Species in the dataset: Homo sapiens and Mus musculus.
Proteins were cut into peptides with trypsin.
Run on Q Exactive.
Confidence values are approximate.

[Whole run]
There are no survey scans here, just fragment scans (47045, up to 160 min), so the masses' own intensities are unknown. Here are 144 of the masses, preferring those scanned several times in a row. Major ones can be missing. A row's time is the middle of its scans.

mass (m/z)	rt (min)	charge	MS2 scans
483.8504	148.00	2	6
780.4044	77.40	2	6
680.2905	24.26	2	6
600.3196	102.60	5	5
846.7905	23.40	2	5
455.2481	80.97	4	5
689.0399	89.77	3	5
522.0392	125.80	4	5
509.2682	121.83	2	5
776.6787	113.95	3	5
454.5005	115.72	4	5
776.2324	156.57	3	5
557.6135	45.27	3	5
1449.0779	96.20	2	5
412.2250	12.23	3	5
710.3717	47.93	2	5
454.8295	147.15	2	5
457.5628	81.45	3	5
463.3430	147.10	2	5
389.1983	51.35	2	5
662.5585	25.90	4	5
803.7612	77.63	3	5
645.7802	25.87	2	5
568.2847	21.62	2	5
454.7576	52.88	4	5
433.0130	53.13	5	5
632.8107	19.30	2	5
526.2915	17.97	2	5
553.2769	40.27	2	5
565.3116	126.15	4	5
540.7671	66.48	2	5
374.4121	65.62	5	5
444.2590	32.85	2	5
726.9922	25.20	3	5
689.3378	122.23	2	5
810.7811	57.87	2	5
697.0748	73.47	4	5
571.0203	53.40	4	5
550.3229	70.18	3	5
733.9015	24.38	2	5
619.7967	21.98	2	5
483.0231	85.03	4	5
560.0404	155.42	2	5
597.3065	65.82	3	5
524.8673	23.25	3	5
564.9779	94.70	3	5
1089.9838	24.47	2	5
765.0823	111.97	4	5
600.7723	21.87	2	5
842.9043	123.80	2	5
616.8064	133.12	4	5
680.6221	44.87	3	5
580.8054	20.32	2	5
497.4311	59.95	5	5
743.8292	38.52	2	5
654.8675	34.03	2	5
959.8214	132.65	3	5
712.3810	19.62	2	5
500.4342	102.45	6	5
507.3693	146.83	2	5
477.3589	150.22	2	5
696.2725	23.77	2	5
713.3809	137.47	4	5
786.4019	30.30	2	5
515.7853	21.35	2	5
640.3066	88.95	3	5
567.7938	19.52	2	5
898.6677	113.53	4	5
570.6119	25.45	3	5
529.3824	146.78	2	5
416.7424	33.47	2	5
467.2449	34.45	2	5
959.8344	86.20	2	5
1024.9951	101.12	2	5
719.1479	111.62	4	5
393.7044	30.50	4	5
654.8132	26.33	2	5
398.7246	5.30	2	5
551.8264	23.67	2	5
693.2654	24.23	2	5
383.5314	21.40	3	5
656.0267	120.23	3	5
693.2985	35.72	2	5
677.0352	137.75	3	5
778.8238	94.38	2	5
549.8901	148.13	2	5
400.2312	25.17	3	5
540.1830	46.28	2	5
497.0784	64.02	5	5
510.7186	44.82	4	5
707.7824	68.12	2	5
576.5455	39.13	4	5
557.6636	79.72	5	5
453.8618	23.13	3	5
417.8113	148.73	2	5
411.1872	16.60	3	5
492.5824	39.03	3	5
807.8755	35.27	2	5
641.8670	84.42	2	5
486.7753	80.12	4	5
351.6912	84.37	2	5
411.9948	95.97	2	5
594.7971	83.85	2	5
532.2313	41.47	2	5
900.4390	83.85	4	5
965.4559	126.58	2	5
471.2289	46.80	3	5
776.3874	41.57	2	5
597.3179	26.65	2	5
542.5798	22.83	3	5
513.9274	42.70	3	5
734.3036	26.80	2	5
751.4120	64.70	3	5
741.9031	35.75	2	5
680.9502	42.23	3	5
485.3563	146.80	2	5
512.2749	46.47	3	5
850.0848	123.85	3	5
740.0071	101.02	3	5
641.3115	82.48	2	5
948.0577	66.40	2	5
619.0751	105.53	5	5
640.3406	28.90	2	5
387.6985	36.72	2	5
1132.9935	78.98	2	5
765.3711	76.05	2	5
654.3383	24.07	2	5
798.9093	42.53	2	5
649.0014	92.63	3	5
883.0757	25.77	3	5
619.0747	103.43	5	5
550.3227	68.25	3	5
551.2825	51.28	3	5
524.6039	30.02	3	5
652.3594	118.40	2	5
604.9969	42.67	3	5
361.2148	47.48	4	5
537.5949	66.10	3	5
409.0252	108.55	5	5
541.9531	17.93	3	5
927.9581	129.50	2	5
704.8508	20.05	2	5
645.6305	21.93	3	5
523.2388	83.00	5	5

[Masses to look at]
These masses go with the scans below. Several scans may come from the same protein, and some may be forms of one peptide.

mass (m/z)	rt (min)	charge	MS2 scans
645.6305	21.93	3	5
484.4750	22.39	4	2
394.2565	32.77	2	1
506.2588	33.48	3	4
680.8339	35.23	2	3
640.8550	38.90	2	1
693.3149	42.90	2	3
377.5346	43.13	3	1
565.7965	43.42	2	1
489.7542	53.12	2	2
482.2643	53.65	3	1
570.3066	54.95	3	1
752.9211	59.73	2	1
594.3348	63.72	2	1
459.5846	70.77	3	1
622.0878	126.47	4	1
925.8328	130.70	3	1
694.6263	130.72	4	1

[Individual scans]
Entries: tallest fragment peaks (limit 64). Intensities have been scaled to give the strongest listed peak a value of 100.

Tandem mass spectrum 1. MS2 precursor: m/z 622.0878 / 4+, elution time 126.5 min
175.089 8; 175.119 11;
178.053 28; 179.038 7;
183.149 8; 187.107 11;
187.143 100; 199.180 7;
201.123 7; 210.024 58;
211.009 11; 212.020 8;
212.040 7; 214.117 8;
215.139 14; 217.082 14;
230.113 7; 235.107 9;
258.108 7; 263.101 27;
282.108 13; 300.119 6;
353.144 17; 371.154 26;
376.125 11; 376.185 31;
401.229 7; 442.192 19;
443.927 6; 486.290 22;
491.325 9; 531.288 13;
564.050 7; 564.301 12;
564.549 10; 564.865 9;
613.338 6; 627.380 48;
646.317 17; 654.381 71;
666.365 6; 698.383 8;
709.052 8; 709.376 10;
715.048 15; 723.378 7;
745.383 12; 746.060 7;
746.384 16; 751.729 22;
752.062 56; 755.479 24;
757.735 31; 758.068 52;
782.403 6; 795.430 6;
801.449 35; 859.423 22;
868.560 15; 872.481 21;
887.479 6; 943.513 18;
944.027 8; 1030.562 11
Call: TLQEQLEKAKESLKNVDENIR
P(correct): 90%
Source protein: Pinin (PNN, Q9H307)
What each peak is: y1 at 175.119, y4 at 531.288, y5 at 646.317, y6 at 745.383, y7 at 859.423, y16++ at 943.513, y18+++ at 715.048, y19+++ at 757.735, y20+++ at 795.430, b2 at 215.139, a2 at 187.143, y19+++ isotope at 758.068

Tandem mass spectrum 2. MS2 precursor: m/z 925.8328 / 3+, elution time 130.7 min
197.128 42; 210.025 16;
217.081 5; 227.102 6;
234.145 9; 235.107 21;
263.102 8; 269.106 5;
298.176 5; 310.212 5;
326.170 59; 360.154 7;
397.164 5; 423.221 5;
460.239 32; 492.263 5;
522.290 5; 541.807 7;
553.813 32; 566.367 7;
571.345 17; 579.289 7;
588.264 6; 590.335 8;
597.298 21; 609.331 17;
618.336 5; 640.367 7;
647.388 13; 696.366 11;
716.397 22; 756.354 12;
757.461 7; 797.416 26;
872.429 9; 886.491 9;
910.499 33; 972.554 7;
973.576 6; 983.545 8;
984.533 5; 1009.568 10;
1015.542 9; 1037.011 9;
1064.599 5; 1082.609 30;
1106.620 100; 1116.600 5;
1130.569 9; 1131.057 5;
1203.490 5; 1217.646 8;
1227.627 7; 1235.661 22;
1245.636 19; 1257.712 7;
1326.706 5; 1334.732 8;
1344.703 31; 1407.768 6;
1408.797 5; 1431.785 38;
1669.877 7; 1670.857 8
Call: DFPVESVKLTEVPVEPVLTVHPESK
P(correct): 99%
Source protein: Pinin (PNN, Q9H307)
What each peak is: y2 at 234.145, y4 at 460.239, y5 at 597.298, y6 at 696.366, y7 at 797.416, y8 at 910.499, y9 at 1009.568, y10 at 1106.620, y10++ at 553.813, y11 at 1235.661, y11++ at 618.336, y12 at 1334.732, y13 at 1431.785, y13++ at 716.397, b2 at 263.102, b3 at 360.154, b5 at 588.264, b9 at 1015.542, b10 at 1116.600, b11 at 1245.636, b12 at 1344.703, b15 at 1669.877, y5-H2O at 579.289, y11-H2O at 1217.646, y11-H2O++ at 609.331, b7-H2O at 756.354, b11-H2O at 1227.627, a2 at 235.107, int PV at 197.128, int ES at 217.081, int EP at 227.102, int PVL at 310.212, int PVE at 326.170, int PVEP at 423.221, int PVEPV at 522.290, int PVESVK at 640.367, int PVLTVH at 647.388

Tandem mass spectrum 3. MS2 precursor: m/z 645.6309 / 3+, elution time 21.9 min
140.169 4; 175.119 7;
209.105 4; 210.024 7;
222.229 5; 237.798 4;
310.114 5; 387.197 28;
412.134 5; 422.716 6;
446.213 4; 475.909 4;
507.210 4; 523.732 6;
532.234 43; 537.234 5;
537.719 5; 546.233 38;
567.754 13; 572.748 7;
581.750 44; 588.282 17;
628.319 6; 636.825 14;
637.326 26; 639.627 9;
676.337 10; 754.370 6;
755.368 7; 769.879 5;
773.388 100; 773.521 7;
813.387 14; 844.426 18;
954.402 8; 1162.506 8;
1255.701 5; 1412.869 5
Call: GDHSSREQGHAPGGTSQAR
P(correct): 90%
Source protein: Insulin-like growth factor 2 mRNA-binding protein 2 (IGF2BP2, Q9Y6M1)
What each peak is: y1 at 175.119, y7 at 676.337, y8 at 773.388, y8++ at 387.197, y9 at 844.426, y9++ at 422.716, y15++ at 769.879, y16++ at 813.387, y17+++ at 588.282, b3 at 310.114, b9 at 954.402, b10++ at 546.233, b11 at 1162.506, b11++ at 581.750, b10-H2O++ at 537.234, b10-NH3++ at 537.719, b11-H2O++ at 572.748, precursor-H2O+++ at 639.627, int HA at 209.105

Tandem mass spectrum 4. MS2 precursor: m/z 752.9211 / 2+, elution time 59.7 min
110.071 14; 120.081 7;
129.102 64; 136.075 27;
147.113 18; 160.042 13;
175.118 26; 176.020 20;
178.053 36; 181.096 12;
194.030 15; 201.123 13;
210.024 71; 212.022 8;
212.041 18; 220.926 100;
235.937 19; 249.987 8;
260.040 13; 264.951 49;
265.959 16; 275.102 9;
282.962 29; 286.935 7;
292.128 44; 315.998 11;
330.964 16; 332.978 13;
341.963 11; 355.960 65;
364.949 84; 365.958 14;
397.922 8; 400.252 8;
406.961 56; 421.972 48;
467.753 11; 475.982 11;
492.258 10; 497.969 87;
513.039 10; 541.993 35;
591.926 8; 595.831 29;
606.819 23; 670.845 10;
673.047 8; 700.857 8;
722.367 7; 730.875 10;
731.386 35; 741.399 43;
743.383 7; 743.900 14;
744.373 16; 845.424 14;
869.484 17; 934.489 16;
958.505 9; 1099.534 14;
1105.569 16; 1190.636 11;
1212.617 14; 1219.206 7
Call: KATVFLNPAAC[Carbamidomethyl]KGK
P(correct): 90%
Source protein: Acylglycerol kinase, mitochondrial (AGK, Q53H12)
What each peak is: y1 at 147.113, y4 at 492.258, y7 at 731.386, y8 at 845.424, y9 at 958.505, y10 at 1105.569, b4 at 400.252, y1-H2O at 129.102, b13-H2O++ at 670.845, precursor-H2O++ at 743.900, imm F at 120.081

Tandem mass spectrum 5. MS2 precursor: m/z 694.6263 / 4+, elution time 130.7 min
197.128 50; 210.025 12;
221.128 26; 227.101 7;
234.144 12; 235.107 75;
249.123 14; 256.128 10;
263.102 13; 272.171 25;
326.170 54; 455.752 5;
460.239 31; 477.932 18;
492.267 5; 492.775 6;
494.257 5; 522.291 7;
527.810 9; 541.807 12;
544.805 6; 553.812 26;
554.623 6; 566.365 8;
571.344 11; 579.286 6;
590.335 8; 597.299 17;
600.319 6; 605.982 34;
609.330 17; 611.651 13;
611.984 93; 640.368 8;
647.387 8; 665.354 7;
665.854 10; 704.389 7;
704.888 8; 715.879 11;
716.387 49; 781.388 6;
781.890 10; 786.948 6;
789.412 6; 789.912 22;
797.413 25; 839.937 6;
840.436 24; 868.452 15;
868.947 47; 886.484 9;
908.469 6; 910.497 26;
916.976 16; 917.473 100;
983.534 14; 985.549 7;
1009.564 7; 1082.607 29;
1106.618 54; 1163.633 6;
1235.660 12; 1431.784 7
The same neutral mass as scan 2, at another charge and at about the same time. Shared peaks include that scan's y7, y8, y9, y10, y10++, y11, y13 and y13++.
Call: DFPVESVKLTEVPVEPVLTVHPESK
P(correct): 90%
Source protein: Pinin (PNN, Q9H307)
What each peak is: y2 at 234.144, y4 at 460.239, y5 at 597.299, y7 at 797.413, y8 at 910.497, y8++ at 455.752, y9 at 1009.564, y10 at 1106.618, y10++ at 553.812, y11 at 1235.660, y13 at 1431.784, y13++ at 716.387, y13+++ at 477.932, b2 at 263.102, y5-H2O at 579.286, y10-H2O++ at 544.805, y11-H2O++ at 609.330, a2 at 235.107, int PVE at 326.170, int PVEPV at 522.291, int PVESVK at 640.368, int PVLTVH at 647.387

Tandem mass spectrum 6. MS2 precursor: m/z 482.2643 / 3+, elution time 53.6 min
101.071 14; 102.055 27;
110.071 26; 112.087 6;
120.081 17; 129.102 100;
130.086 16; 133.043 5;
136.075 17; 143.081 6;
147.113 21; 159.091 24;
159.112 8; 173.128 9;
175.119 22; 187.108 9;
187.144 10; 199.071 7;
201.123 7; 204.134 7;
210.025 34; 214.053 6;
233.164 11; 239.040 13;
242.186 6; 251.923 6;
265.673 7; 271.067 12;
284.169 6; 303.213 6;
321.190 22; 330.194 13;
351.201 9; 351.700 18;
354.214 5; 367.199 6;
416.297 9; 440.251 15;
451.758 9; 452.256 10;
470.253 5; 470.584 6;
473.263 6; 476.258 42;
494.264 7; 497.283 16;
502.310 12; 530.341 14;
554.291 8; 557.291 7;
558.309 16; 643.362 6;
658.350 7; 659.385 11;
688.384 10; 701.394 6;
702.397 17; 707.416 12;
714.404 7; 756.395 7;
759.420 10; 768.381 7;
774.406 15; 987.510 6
Call: ESLKNVDENIRK
P(correct): 99%
Source protein: Pinin (PNN, Q9H307)
What each peak is: y1 at 147.113, y2 at 303.213, y3 at 416.297, y4 at 530.341, y4++ at 265.673, y5 at 659.385, y5++ at 330.194, y6 at 774.406, y8 at 987.510, y8++ at 494.264, y9++ at 558.309, y1-H2O at 129.102, y1-NH3 at 130.086, y5-H2O++ at 321.190, y6-H2O at 756.395, b2-H2O at 199.071, b4-H2O at 440.251, b5-H2O at 554.291, b7-H2O at 768.381, a1 at 102.055, precursor-H2O+++ at 476.258, imm R-NH3 at 112.087
Likely co-fragmented peptide: KAEEVQAWAQRK (3+), giving y4 at 502.310, b5 at 557.291, y5 at 688.384, y6 at 759.420

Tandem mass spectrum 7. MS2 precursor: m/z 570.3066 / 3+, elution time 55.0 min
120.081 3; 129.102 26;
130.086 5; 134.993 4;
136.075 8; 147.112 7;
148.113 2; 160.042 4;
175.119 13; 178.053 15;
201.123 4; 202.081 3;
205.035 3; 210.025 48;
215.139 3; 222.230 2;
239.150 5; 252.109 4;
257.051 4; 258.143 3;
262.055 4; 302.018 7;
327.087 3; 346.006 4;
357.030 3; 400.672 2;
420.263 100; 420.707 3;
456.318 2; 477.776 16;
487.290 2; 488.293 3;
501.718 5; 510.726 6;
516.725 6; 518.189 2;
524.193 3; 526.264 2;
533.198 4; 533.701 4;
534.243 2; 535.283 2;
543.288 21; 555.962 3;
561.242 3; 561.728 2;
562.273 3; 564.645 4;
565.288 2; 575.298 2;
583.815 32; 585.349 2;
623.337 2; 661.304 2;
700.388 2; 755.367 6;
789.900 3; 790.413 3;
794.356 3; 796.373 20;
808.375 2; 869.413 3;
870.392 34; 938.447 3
Call: LTGRDPN[Deamidated]DVRPIQAR
P(correct): 99%
Source protein: Pinin (PNN, Q9H307)
What each peak is: y1 at 175.119, y7++ at 420.263, y8++ at 477.776, y10++ at 583.815, b2 at 215.139, b5 at 543.288, b7 at 755.367, b8 at 870.392, y10-NH3++ at 575.298, y14-NH3++ at 789.900, b5-NH3 at 526.264

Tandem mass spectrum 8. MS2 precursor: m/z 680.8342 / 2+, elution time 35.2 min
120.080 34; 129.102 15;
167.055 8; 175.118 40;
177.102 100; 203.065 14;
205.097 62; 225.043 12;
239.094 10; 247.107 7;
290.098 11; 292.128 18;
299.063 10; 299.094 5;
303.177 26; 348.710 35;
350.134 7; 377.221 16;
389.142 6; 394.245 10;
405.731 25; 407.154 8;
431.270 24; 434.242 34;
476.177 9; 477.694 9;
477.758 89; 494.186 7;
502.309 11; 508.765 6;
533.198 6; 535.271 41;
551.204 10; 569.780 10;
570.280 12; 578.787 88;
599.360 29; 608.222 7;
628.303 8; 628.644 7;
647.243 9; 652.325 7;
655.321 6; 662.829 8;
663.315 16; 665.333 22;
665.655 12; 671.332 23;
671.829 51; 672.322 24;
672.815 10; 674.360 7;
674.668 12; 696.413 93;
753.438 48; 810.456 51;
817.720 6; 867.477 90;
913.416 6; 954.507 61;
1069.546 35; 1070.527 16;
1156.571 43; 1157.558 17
Call: GFSDSGGGPPAKQR
P(correct): 99%
Source protein: Pinin (PNN, Q9H307)
What each peak is: y1 at 175.118, y2 at 303.177, y3 at 431.270, y4 at 502.309, y5 at 599.360, y6 at 696.413, y7 at 753.438, y7++ at 377.221, y8 at 810.456, y8++ at 405.731, y9 at 867.477, y9++ at 434.242, y10 at 954.507, y10++ at 477.758, y11++ at 535.271, y12 at 1156.571, y12++ at 578.787, y13++ at 652.325, b2 at 205.097, b3 at 292.128, b4 at 407.154, b5 at 494.186, b6 at 551.204, y12-H2O++ at 569.780, y12-NH3++ at 570.280, b4-H2O at 389.142, b5-H2O at 476.177, b6-H2O at 533.198, b8-H2O at 647.243, a2 at 177.102, precursor-H2O++ at 671.829, precursor-NH3++ at 672.322, int SD at 203.065, int SDS at 290.098, int FSD at 350.134, int PPAK at 394.245, imm F at 120.080

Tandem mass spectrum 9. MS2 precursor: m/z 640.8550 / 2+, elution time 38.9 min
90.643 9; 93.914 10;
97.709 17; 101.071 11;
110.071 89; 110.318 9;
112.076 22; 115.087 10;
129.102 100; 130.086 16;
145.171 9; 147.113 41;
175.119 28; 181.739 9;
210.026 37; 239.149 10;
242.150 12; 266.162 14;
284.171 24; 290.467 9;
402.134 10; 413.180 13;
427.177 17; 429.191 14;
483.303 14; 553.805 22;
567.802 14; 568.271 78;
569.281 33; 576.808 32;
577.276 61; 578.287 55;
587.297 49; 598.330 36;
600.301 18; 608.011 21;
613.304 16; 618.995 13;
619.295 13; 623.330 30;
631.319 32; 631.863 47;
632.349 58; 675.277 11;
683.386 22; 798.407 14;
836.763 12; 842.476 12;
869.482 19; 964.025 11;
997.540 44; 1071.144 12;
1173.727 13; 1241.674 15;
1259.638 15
Call: VRNIN[Deamidated]GITQHK
P(correct): 99%
Source protein: Serrate RNA effector molecule homolog (SRRT, Q9BXP5)
What each peak is: y1 at 147.113, y2 at 284.171, y6 at 683.386, y7 at 798.407, b4 at 483.303, b5 at 598.330, b8 at 869.482, b9 at 997.540, b10++ at 567.802, y1-H2O at 129.102, y1-NH3 at 130.086, y2-H2O at 266.162, b2-NH3 at 239.149, precursor-NH3++ at 632.349, imm Q at 101.071, imm H at 110.071

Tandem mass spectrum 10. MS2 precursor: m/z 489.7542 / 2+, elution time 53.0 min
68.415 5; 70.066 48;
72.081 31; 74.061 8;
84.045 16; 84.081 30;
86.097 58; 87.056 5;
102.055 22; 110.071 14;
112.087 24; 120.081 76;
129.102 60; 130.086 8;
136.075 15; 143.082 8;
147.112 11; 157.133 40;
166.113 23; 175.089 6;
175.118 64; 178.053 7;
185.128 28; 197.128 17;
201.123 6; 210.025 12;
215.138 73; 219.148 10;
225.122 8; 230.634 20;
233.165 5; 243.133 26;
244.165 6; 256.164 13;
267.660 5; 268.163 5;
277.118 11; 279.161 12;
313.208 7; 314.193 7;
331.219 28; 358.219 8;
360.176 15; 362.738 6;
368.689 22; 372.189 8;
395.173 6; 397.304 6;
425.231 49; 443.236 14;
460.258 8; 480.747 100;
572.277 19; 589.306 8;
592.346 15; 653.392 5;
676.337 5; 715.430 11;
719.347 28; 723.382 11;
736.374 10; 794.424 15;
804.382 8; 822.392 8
Call: ELFEERR
P(correct): 99%
Source protein: Pinin (PNN, Q9H307)
What each peak is: y1 at 175.118, y2 at 331.219, y3 at 460.258, y4 at 589.306, y5 at 736.374, y5++ at 368.689, y6++ at 425.231, b2 at 243.133, b6 at 804.382, y2-H2O at 313.208, y2-NH3 at 314.193, y3-NH3 at 443.236, y4-NH3 at 572.277, y5-NH3 at 719.347, y5-NH3++ at 360.176, b2-H2O at 225.122, b3-H2O at 372.189, a1 at 102.055, a2 at 215.138, precursor-H2O++ at 480.747, int FE at 277.118, imm E-H2O at 84.045, imm L/I at 86.097, imm R-NH3 at 112.087, imm F at 120.081

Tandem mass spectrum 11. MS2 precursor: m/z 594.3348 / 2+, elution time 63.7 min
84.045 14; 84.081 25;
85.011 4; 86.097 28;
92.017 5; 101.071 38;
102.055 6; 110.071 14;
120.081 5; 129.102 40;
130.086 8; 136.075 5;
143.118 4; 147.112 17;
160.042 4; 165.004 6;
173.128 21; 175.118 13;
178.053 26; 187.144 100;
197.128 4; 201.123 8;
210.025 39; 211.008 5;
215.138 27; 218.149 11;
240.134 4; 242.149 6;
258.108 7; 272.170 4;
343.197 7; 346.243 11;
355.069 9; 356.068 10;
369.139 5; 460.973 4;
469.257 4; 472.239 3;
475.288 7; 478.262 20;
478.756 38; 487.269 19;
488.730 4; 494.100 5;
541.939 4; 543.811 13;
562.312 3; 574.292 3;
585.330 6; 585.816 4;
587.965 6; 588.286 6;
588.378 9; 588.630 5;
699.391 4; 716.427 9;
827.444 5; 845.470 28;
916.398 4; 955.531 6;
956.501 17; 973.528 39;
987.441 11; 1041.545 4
Call: TLQEQLEKAK
P(correct): 99%
Source protein: Pinin (PNN, Q9H307)
What each peak is: y1 at 147.112, y2 at 218.149, y3 at 346.243, y4 at 475.288, y6 at 716.427, y7 at 845.470, y8 at 973.528, y8++ at 487.269, y9++ at 543.811, b2 at 215.138, b3 at 343.197, b4 at 472.239, b9 at 1041.545, y1-H2O at 129.102, y1-NH3 at 130.086, y2-NH3 at 201.123, y8-NH3 at 956.501, y8-H2O++ at 478.262, y8-NH3++ at 478.756, b2-H2O at 197.128, a2 at 187.144, precursor-H2O++ at 585.330, precursor-NH3++ at 585.816, int LQ at 242.149, int QE at 258.108, imm E-H2O at 84.045, imm K-NH3 at 84.081, imm L/I at 86.097, imm Q at 101.071, imm E at 102.055

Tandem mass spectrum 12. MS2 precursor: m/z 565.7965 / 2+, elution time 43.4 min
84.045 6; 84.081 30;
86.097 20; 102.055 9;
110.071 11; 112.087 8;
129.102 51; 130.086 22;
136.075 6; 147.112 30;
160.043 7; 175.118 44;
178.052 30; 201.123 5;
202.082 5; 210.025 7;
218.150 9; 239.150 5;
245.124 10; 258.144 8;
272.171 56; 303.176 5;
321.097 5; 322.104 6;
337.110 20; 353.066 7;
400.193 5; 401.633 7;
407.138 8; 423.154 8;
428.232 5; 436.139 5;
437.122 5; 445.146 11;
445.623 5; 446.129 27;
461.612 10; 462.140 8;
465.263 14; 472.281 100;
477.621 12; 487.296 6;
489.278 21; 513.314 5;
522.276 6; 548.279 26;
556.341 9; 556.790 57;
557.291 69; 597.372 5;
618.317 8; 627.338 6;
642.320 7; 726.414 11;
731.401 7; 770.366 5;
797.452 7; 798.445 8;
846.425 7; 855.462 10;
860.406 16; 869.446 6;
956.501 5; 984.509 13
Call: QRDLEGAVSR
P(correct): 90%
Source protein: Pinin (PNN, Q9H307)
What each peak is: y1 at 175.118, y5 at 489.278, y6 at 618.317, y7 at 731.401, y8 at 846.425, b3 at 400.193, b5 at 642.320, b8 at 869.446, y2-NH3 at 245.124, y9-H2O at 984.509, precursor-H2O++ at 556.790, precursor-NH3++ at 557.291, int AVS at 258.144, imm E-H2O at 84.045, imm L/I at 86.097, imm E at 102.055, imm R-NH3 at 112.087

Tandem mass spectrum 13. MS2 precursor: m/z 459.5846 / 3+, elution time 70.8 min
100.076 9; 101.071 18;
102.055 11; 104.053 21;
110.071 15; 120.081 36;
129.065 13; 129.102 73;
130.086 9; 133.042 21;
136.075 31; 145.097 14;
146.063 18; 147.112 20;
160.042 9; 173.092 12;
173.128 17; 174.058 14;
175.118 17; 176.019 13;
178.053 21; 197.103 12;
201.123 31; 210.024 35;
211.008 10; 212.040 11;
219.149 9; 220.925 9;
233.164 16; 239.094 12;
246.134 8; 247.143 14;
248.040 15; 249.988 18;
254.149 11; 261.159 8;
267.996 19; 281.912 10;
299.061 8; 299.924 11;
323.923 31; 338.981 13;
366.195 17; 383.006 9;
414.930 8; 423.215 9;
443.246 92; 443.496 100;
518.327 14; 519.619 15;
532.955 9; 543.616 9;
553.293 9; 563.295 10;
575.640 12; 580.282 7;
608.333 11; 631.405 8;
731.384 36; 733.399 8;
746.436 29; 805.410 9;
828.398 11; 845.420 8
Relative to scan 4, this peptide measures about 128.10 Da lighter. Shared peaks include scan 4's y1, y7 and y8.
Call: ATVFLNPAAC[Carbamidomethyl]KGK
P(correct): 99%
Source protein: Acylglycerol kinase, mitochondrial (AGK, Q53H12)
What each peak is: y1 at 147.112, y5 at 563.295, y7 at 731.384, y7++ at 366.195, y8 at 845.420, y8++ at 423.215, y10++ at 553.293, b2 at 173.092, y1-H2O at 129.102, y1-NH3 at 130.086, y8-NH3 at 828.398, b3-H2O at 254.149, a2 at 145.097, imm F at 120.081, imm C(cam) at 133.042

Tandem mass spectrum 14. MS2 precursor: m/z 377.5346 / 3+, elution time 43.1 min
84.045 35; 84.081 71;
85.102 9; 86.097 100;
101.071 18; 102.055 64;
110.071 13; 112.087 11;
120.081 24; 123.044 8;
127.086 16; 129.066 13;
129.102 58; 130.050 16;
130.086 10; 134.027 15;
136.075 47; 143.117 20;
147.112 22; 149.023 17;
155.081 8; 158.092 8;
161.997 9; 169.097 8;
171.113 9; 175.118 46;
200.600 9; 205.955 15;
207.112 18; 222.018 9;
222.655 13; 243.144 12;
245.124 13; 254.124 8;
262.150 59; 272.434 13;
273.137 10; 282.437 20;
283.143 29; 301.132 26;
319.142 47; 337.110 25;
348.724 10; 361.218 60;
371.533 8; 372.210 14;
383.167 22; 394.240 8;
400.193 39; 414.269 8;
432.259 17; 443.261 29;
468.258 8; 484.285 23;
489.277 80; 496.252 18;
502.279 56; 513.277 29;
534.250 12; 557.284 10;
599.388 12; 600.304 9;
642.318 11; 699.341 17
Same neutral mass as scan 12, in a different charge state and at about the same time. The peaks in common include scan 12's b3, b5, y1 and y5.
Call: QRDLEGAVSR
P(correct): 99%
Source protein: Pinin (PNN, Q9H307)
What each peak is: y1 at 175.118, y2 at 262.150, y3 at 361.218, y4 at 432.259, y5 at 489.277, b3 at 400.193, b3++ at 200.600, b4 at 513.277, b5 at 642.318, b6 at 699.341, y1-NH3 at 158.092, y2-NH3 at 245.124, y6-H2O at 600.304, b3-NH3 at 383.167, b4-NH3 at 496.252, a1 at 101.071, precursor-H2O+++ at 371.533, imm E-H2O at 84.045, imm L/I at 86.097, imm E at 102.055, imm R-NH3 at 112.087

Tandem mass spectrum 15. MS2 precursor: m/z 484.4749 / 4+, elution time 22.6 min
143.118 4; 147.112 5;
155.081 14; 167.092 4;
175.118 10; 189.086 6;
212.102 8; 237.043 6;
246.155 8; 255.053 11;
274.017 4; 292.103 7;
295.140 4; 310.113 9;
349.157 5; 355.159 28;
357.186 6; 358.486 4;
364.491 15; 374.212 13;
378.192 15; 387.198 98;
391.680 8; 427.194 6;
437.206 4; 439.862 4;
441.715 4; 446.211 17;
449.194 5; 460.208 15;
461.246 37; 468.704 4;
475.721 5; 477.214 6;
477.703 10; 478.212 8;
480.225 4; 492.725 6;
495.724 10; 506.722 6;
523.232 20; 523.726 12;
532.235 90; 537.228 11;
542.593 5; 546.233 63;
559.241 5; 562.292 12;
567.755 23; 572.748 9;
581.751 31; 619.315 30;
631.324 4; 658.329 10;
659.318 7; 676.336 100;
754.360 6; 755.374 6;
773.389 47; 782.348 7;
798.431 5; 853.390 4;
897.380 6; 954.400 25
The same neutral mass as scan 3, in a different charge state. Shared peaks include that scan's b3, b9, b10++, b11++, y1, y7, y8 and y8++.
Call: GDHSSREQGHAPGGTSQAR
P(correct): 99%
Source protein: Insulin-like growth factor 2 mRNA-binding protein 2 (IGF2BP2, Q9Y6M1)
What each peak is: y1 at 175.118, y2 at 246.155, y3 at 374.212, y4 at 461.246, y5 at 562.292, y6 at 619.315, y7 at 676.336, y8 at 773.389, y8++ at 387.198, y16+++ at 542.593, b3 at 310.113, b8 at 897.380, b8++ at 449.194, b9 at 954.400, b9++ at 477.703, b10++ at 546.233, b10+++ at 364.491, b11++ at 581.751, y3-NH3 at 357.186, y7-H2O at 658.329, y8-H2O at 755.374, y8-H2O++ at 378.192, b3-H2O at 292.103, b10-H2O++ at 537.228, b11-H2O++ at 572.748, int PG at 155.081, int TS at 189.086, int PGG at 212.102

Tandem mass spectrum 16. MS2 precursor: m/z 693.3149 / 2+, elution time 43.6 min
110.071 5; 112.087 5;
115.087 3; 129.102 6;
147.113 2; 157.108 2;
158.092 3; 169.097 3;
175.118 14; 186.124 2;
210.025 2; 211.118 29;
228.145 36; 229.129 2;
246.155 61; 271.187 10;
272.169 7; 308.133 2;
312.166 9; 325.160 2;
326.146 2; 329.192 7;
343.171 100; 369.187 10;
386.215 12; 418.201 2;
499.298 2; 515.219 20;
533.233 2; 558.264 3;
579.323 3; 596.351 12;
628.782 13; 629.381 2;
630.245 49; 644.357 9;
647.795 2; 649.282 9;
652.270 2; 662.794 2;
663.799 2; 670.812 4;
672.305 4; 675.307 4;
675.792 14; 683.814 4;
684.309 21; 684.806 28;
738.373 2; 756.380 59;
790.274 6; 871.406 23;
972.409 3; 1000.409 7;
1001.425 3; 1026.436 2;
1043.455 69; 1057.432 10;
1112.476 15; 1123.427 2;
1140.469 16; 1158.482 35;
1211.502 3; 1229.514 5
Call: unidentified

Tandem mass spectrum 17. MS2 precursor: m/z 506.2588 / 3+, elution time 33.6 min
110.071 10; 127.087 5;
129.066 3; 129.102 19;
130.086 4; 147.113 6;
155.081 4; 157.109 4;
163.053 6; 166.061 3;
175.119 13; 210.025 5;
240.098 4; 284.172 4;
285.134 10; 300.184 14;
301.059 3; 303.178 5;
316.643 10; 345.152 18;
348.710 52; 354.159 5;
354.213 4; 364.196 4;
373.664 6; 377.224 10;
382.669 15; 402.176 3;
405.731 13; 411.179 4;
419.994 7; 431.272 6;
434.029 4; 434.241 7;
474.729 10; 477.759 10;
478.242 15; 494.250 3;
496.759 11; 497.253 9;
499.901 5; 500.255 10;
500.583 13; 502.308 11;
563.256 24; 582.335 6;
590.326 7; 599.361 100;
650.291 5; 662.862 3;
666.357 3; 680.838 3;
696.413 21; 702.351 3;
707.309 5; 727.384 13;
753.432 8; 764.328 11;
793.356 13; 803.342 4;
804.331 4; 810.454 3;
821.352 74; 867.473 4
Compared with scan 8, this peptide measures about 156.10 Da heavier. Shared peaks include scan 8's y6, y7, y7++, y8, y8++, y9, y9++ and y10++. Moved by the same mass: scan 8's b4 to 563.256 (b5 here), b5 to 650.291 (b6 here), b6 to 707.309 (b7 here).
Call: RGFSDSGGGPPAKQR
P(correct): 99%
Source protein: Pinin (PNN, Q9H307)
What each peak is: y1 at 175.119, y2 at 303.178, y3 at 431.272, y4 at 502.308, y5 at 599.361, y5++ at 300.184, y6 at 696.413, y6++ at 348.710, y7 at 753.432, y7++ at 377.224, y8 at 810.454, y8++ at 405.731, y9 at 867.473, y9++ at 434.241, y10++ at 477.759, y14++ at 680.838, b5 at 563.256, b6 at 650.291, b7 at 707.309, b7++ at 354.159, b8 at 764.328, b8++ at 382.669, b9 at 821.352, b9++ at 411.179, y1-H2O at 157.109, y5-NH3 at 582.335, b6-H2O++ at 316.643, b7-H2O++ at 345.152, b8-H2O++ at 373.664, b9-H2O at 803.342, b9-NH3 at 804.331, b9-H2O++ at 402.176, a9 at 793.356, precursor-H2O+++ at 500.255, precursor-NH3+++ at 500.583, int GP-CO at 127.087, int GP at 155.081

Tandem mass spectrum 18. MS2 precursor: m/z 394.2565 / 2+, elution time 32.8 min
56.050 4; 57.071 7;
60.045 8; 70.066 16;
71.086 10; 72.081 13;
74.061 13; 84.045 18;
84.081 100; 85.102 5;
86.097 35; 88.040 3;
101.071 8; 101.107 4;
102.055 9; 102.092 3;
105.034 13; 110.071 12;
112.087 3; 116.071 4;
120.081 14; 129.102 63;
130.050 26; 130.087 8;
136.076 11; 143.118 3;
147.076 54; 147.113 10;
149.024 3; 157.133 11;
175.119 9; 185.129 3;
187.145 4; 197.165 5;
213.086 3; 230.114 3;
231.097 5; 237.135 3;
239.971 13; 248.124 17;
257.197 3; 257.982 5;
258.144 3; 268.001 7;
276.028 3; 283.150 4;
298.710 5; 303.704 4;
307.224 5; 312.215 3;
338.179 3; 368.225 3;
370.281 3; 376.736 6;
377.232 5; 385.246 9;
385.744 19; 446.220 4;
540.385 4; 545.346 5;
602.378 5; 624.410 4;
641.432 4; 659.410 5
Call: KKLGLTQ
P(correct): 98%
Source protein: Solute carrier family 25 member 3 (SLC25A3, Q00325)
What each peak is: y1 at 147.076, y2 at 248.124, y6 at 659.410, b2 at 257.197, b3 at 370.281, b5 at 540.385, b6 at 641.432, y1-NH3 at 130.050, y2-H2O at 230.114, y2-NH3 at 231.097, b6-NH3 at 624.410, b6-H2O++ at 312.215, a1 at 101.107, precursor-H2O++ at 385.246, precursor-NH3++ at 385.744, imm T at 74.061, imm Q-NH3 at 84.045, imm K-NH3 at 84.081, imm L/I at 86.097, imm Q at 101.071

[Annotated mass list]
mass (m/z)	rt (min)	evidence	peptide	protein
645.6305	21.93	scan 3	GDHSSREQGHAPGGTSQAR	IGF2BP2
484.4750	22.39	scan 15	GDHSSREQGHAPGGTSQAR	IGF2BP2
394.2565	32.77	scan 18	KKLGLTQ	SLC25A3
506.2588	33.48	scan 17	RGFSDSGGGPPAKQR	PNN
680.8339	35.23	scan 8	GFSDSGGGPPAKQR	PNN
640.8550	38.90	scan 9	VRNIN[Deamidated]GITQHK	SRRT
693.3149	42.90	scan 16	no label	-
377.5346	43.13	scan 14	QRDLEGAVSR	PNN
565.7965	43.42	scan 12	QRDLEGAVSR	PNN
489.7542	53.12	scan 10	ELFEERR	PNN
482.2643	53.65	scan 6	ESLKNVDENIRK	PNN
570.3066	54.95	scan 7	LTGRDPN[Deamidated]DVRPIQAR	PNN
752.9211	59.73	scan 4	KATVFLNPAAC[Carbamidomethyl]KGK	AGK
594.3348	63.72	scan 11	TLQEQLEKAK	PNN
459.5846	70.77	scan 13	ATVFLNPAAC[Carbamidomethyl]KGK	AGK
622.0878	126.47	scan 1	TLQEQLEKAKESLKNVDENIR	PNN
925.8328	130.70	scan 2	DFPVESVKLTEVPVEPVLTVHPESK	PNN
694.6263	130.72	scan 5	DFPVESVKLTEVPVEPVLTVHPESK	PNN

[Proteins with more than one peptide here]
- Scans 1, 2, 5, 6, 7, 8, 10, 11, 12, 14 and 17: 9 peptides of Pinin (PNN, Q9H307). These scans cover residues 7-43, 63-85, 194-200 and 529-553 of its 717 residues.
- Scans 4 and 13: 2 peptides of Acylglycerol kinase, mitochondrial (AGK, Q53H12). These scans cover residues 62-75 of its 422 residues.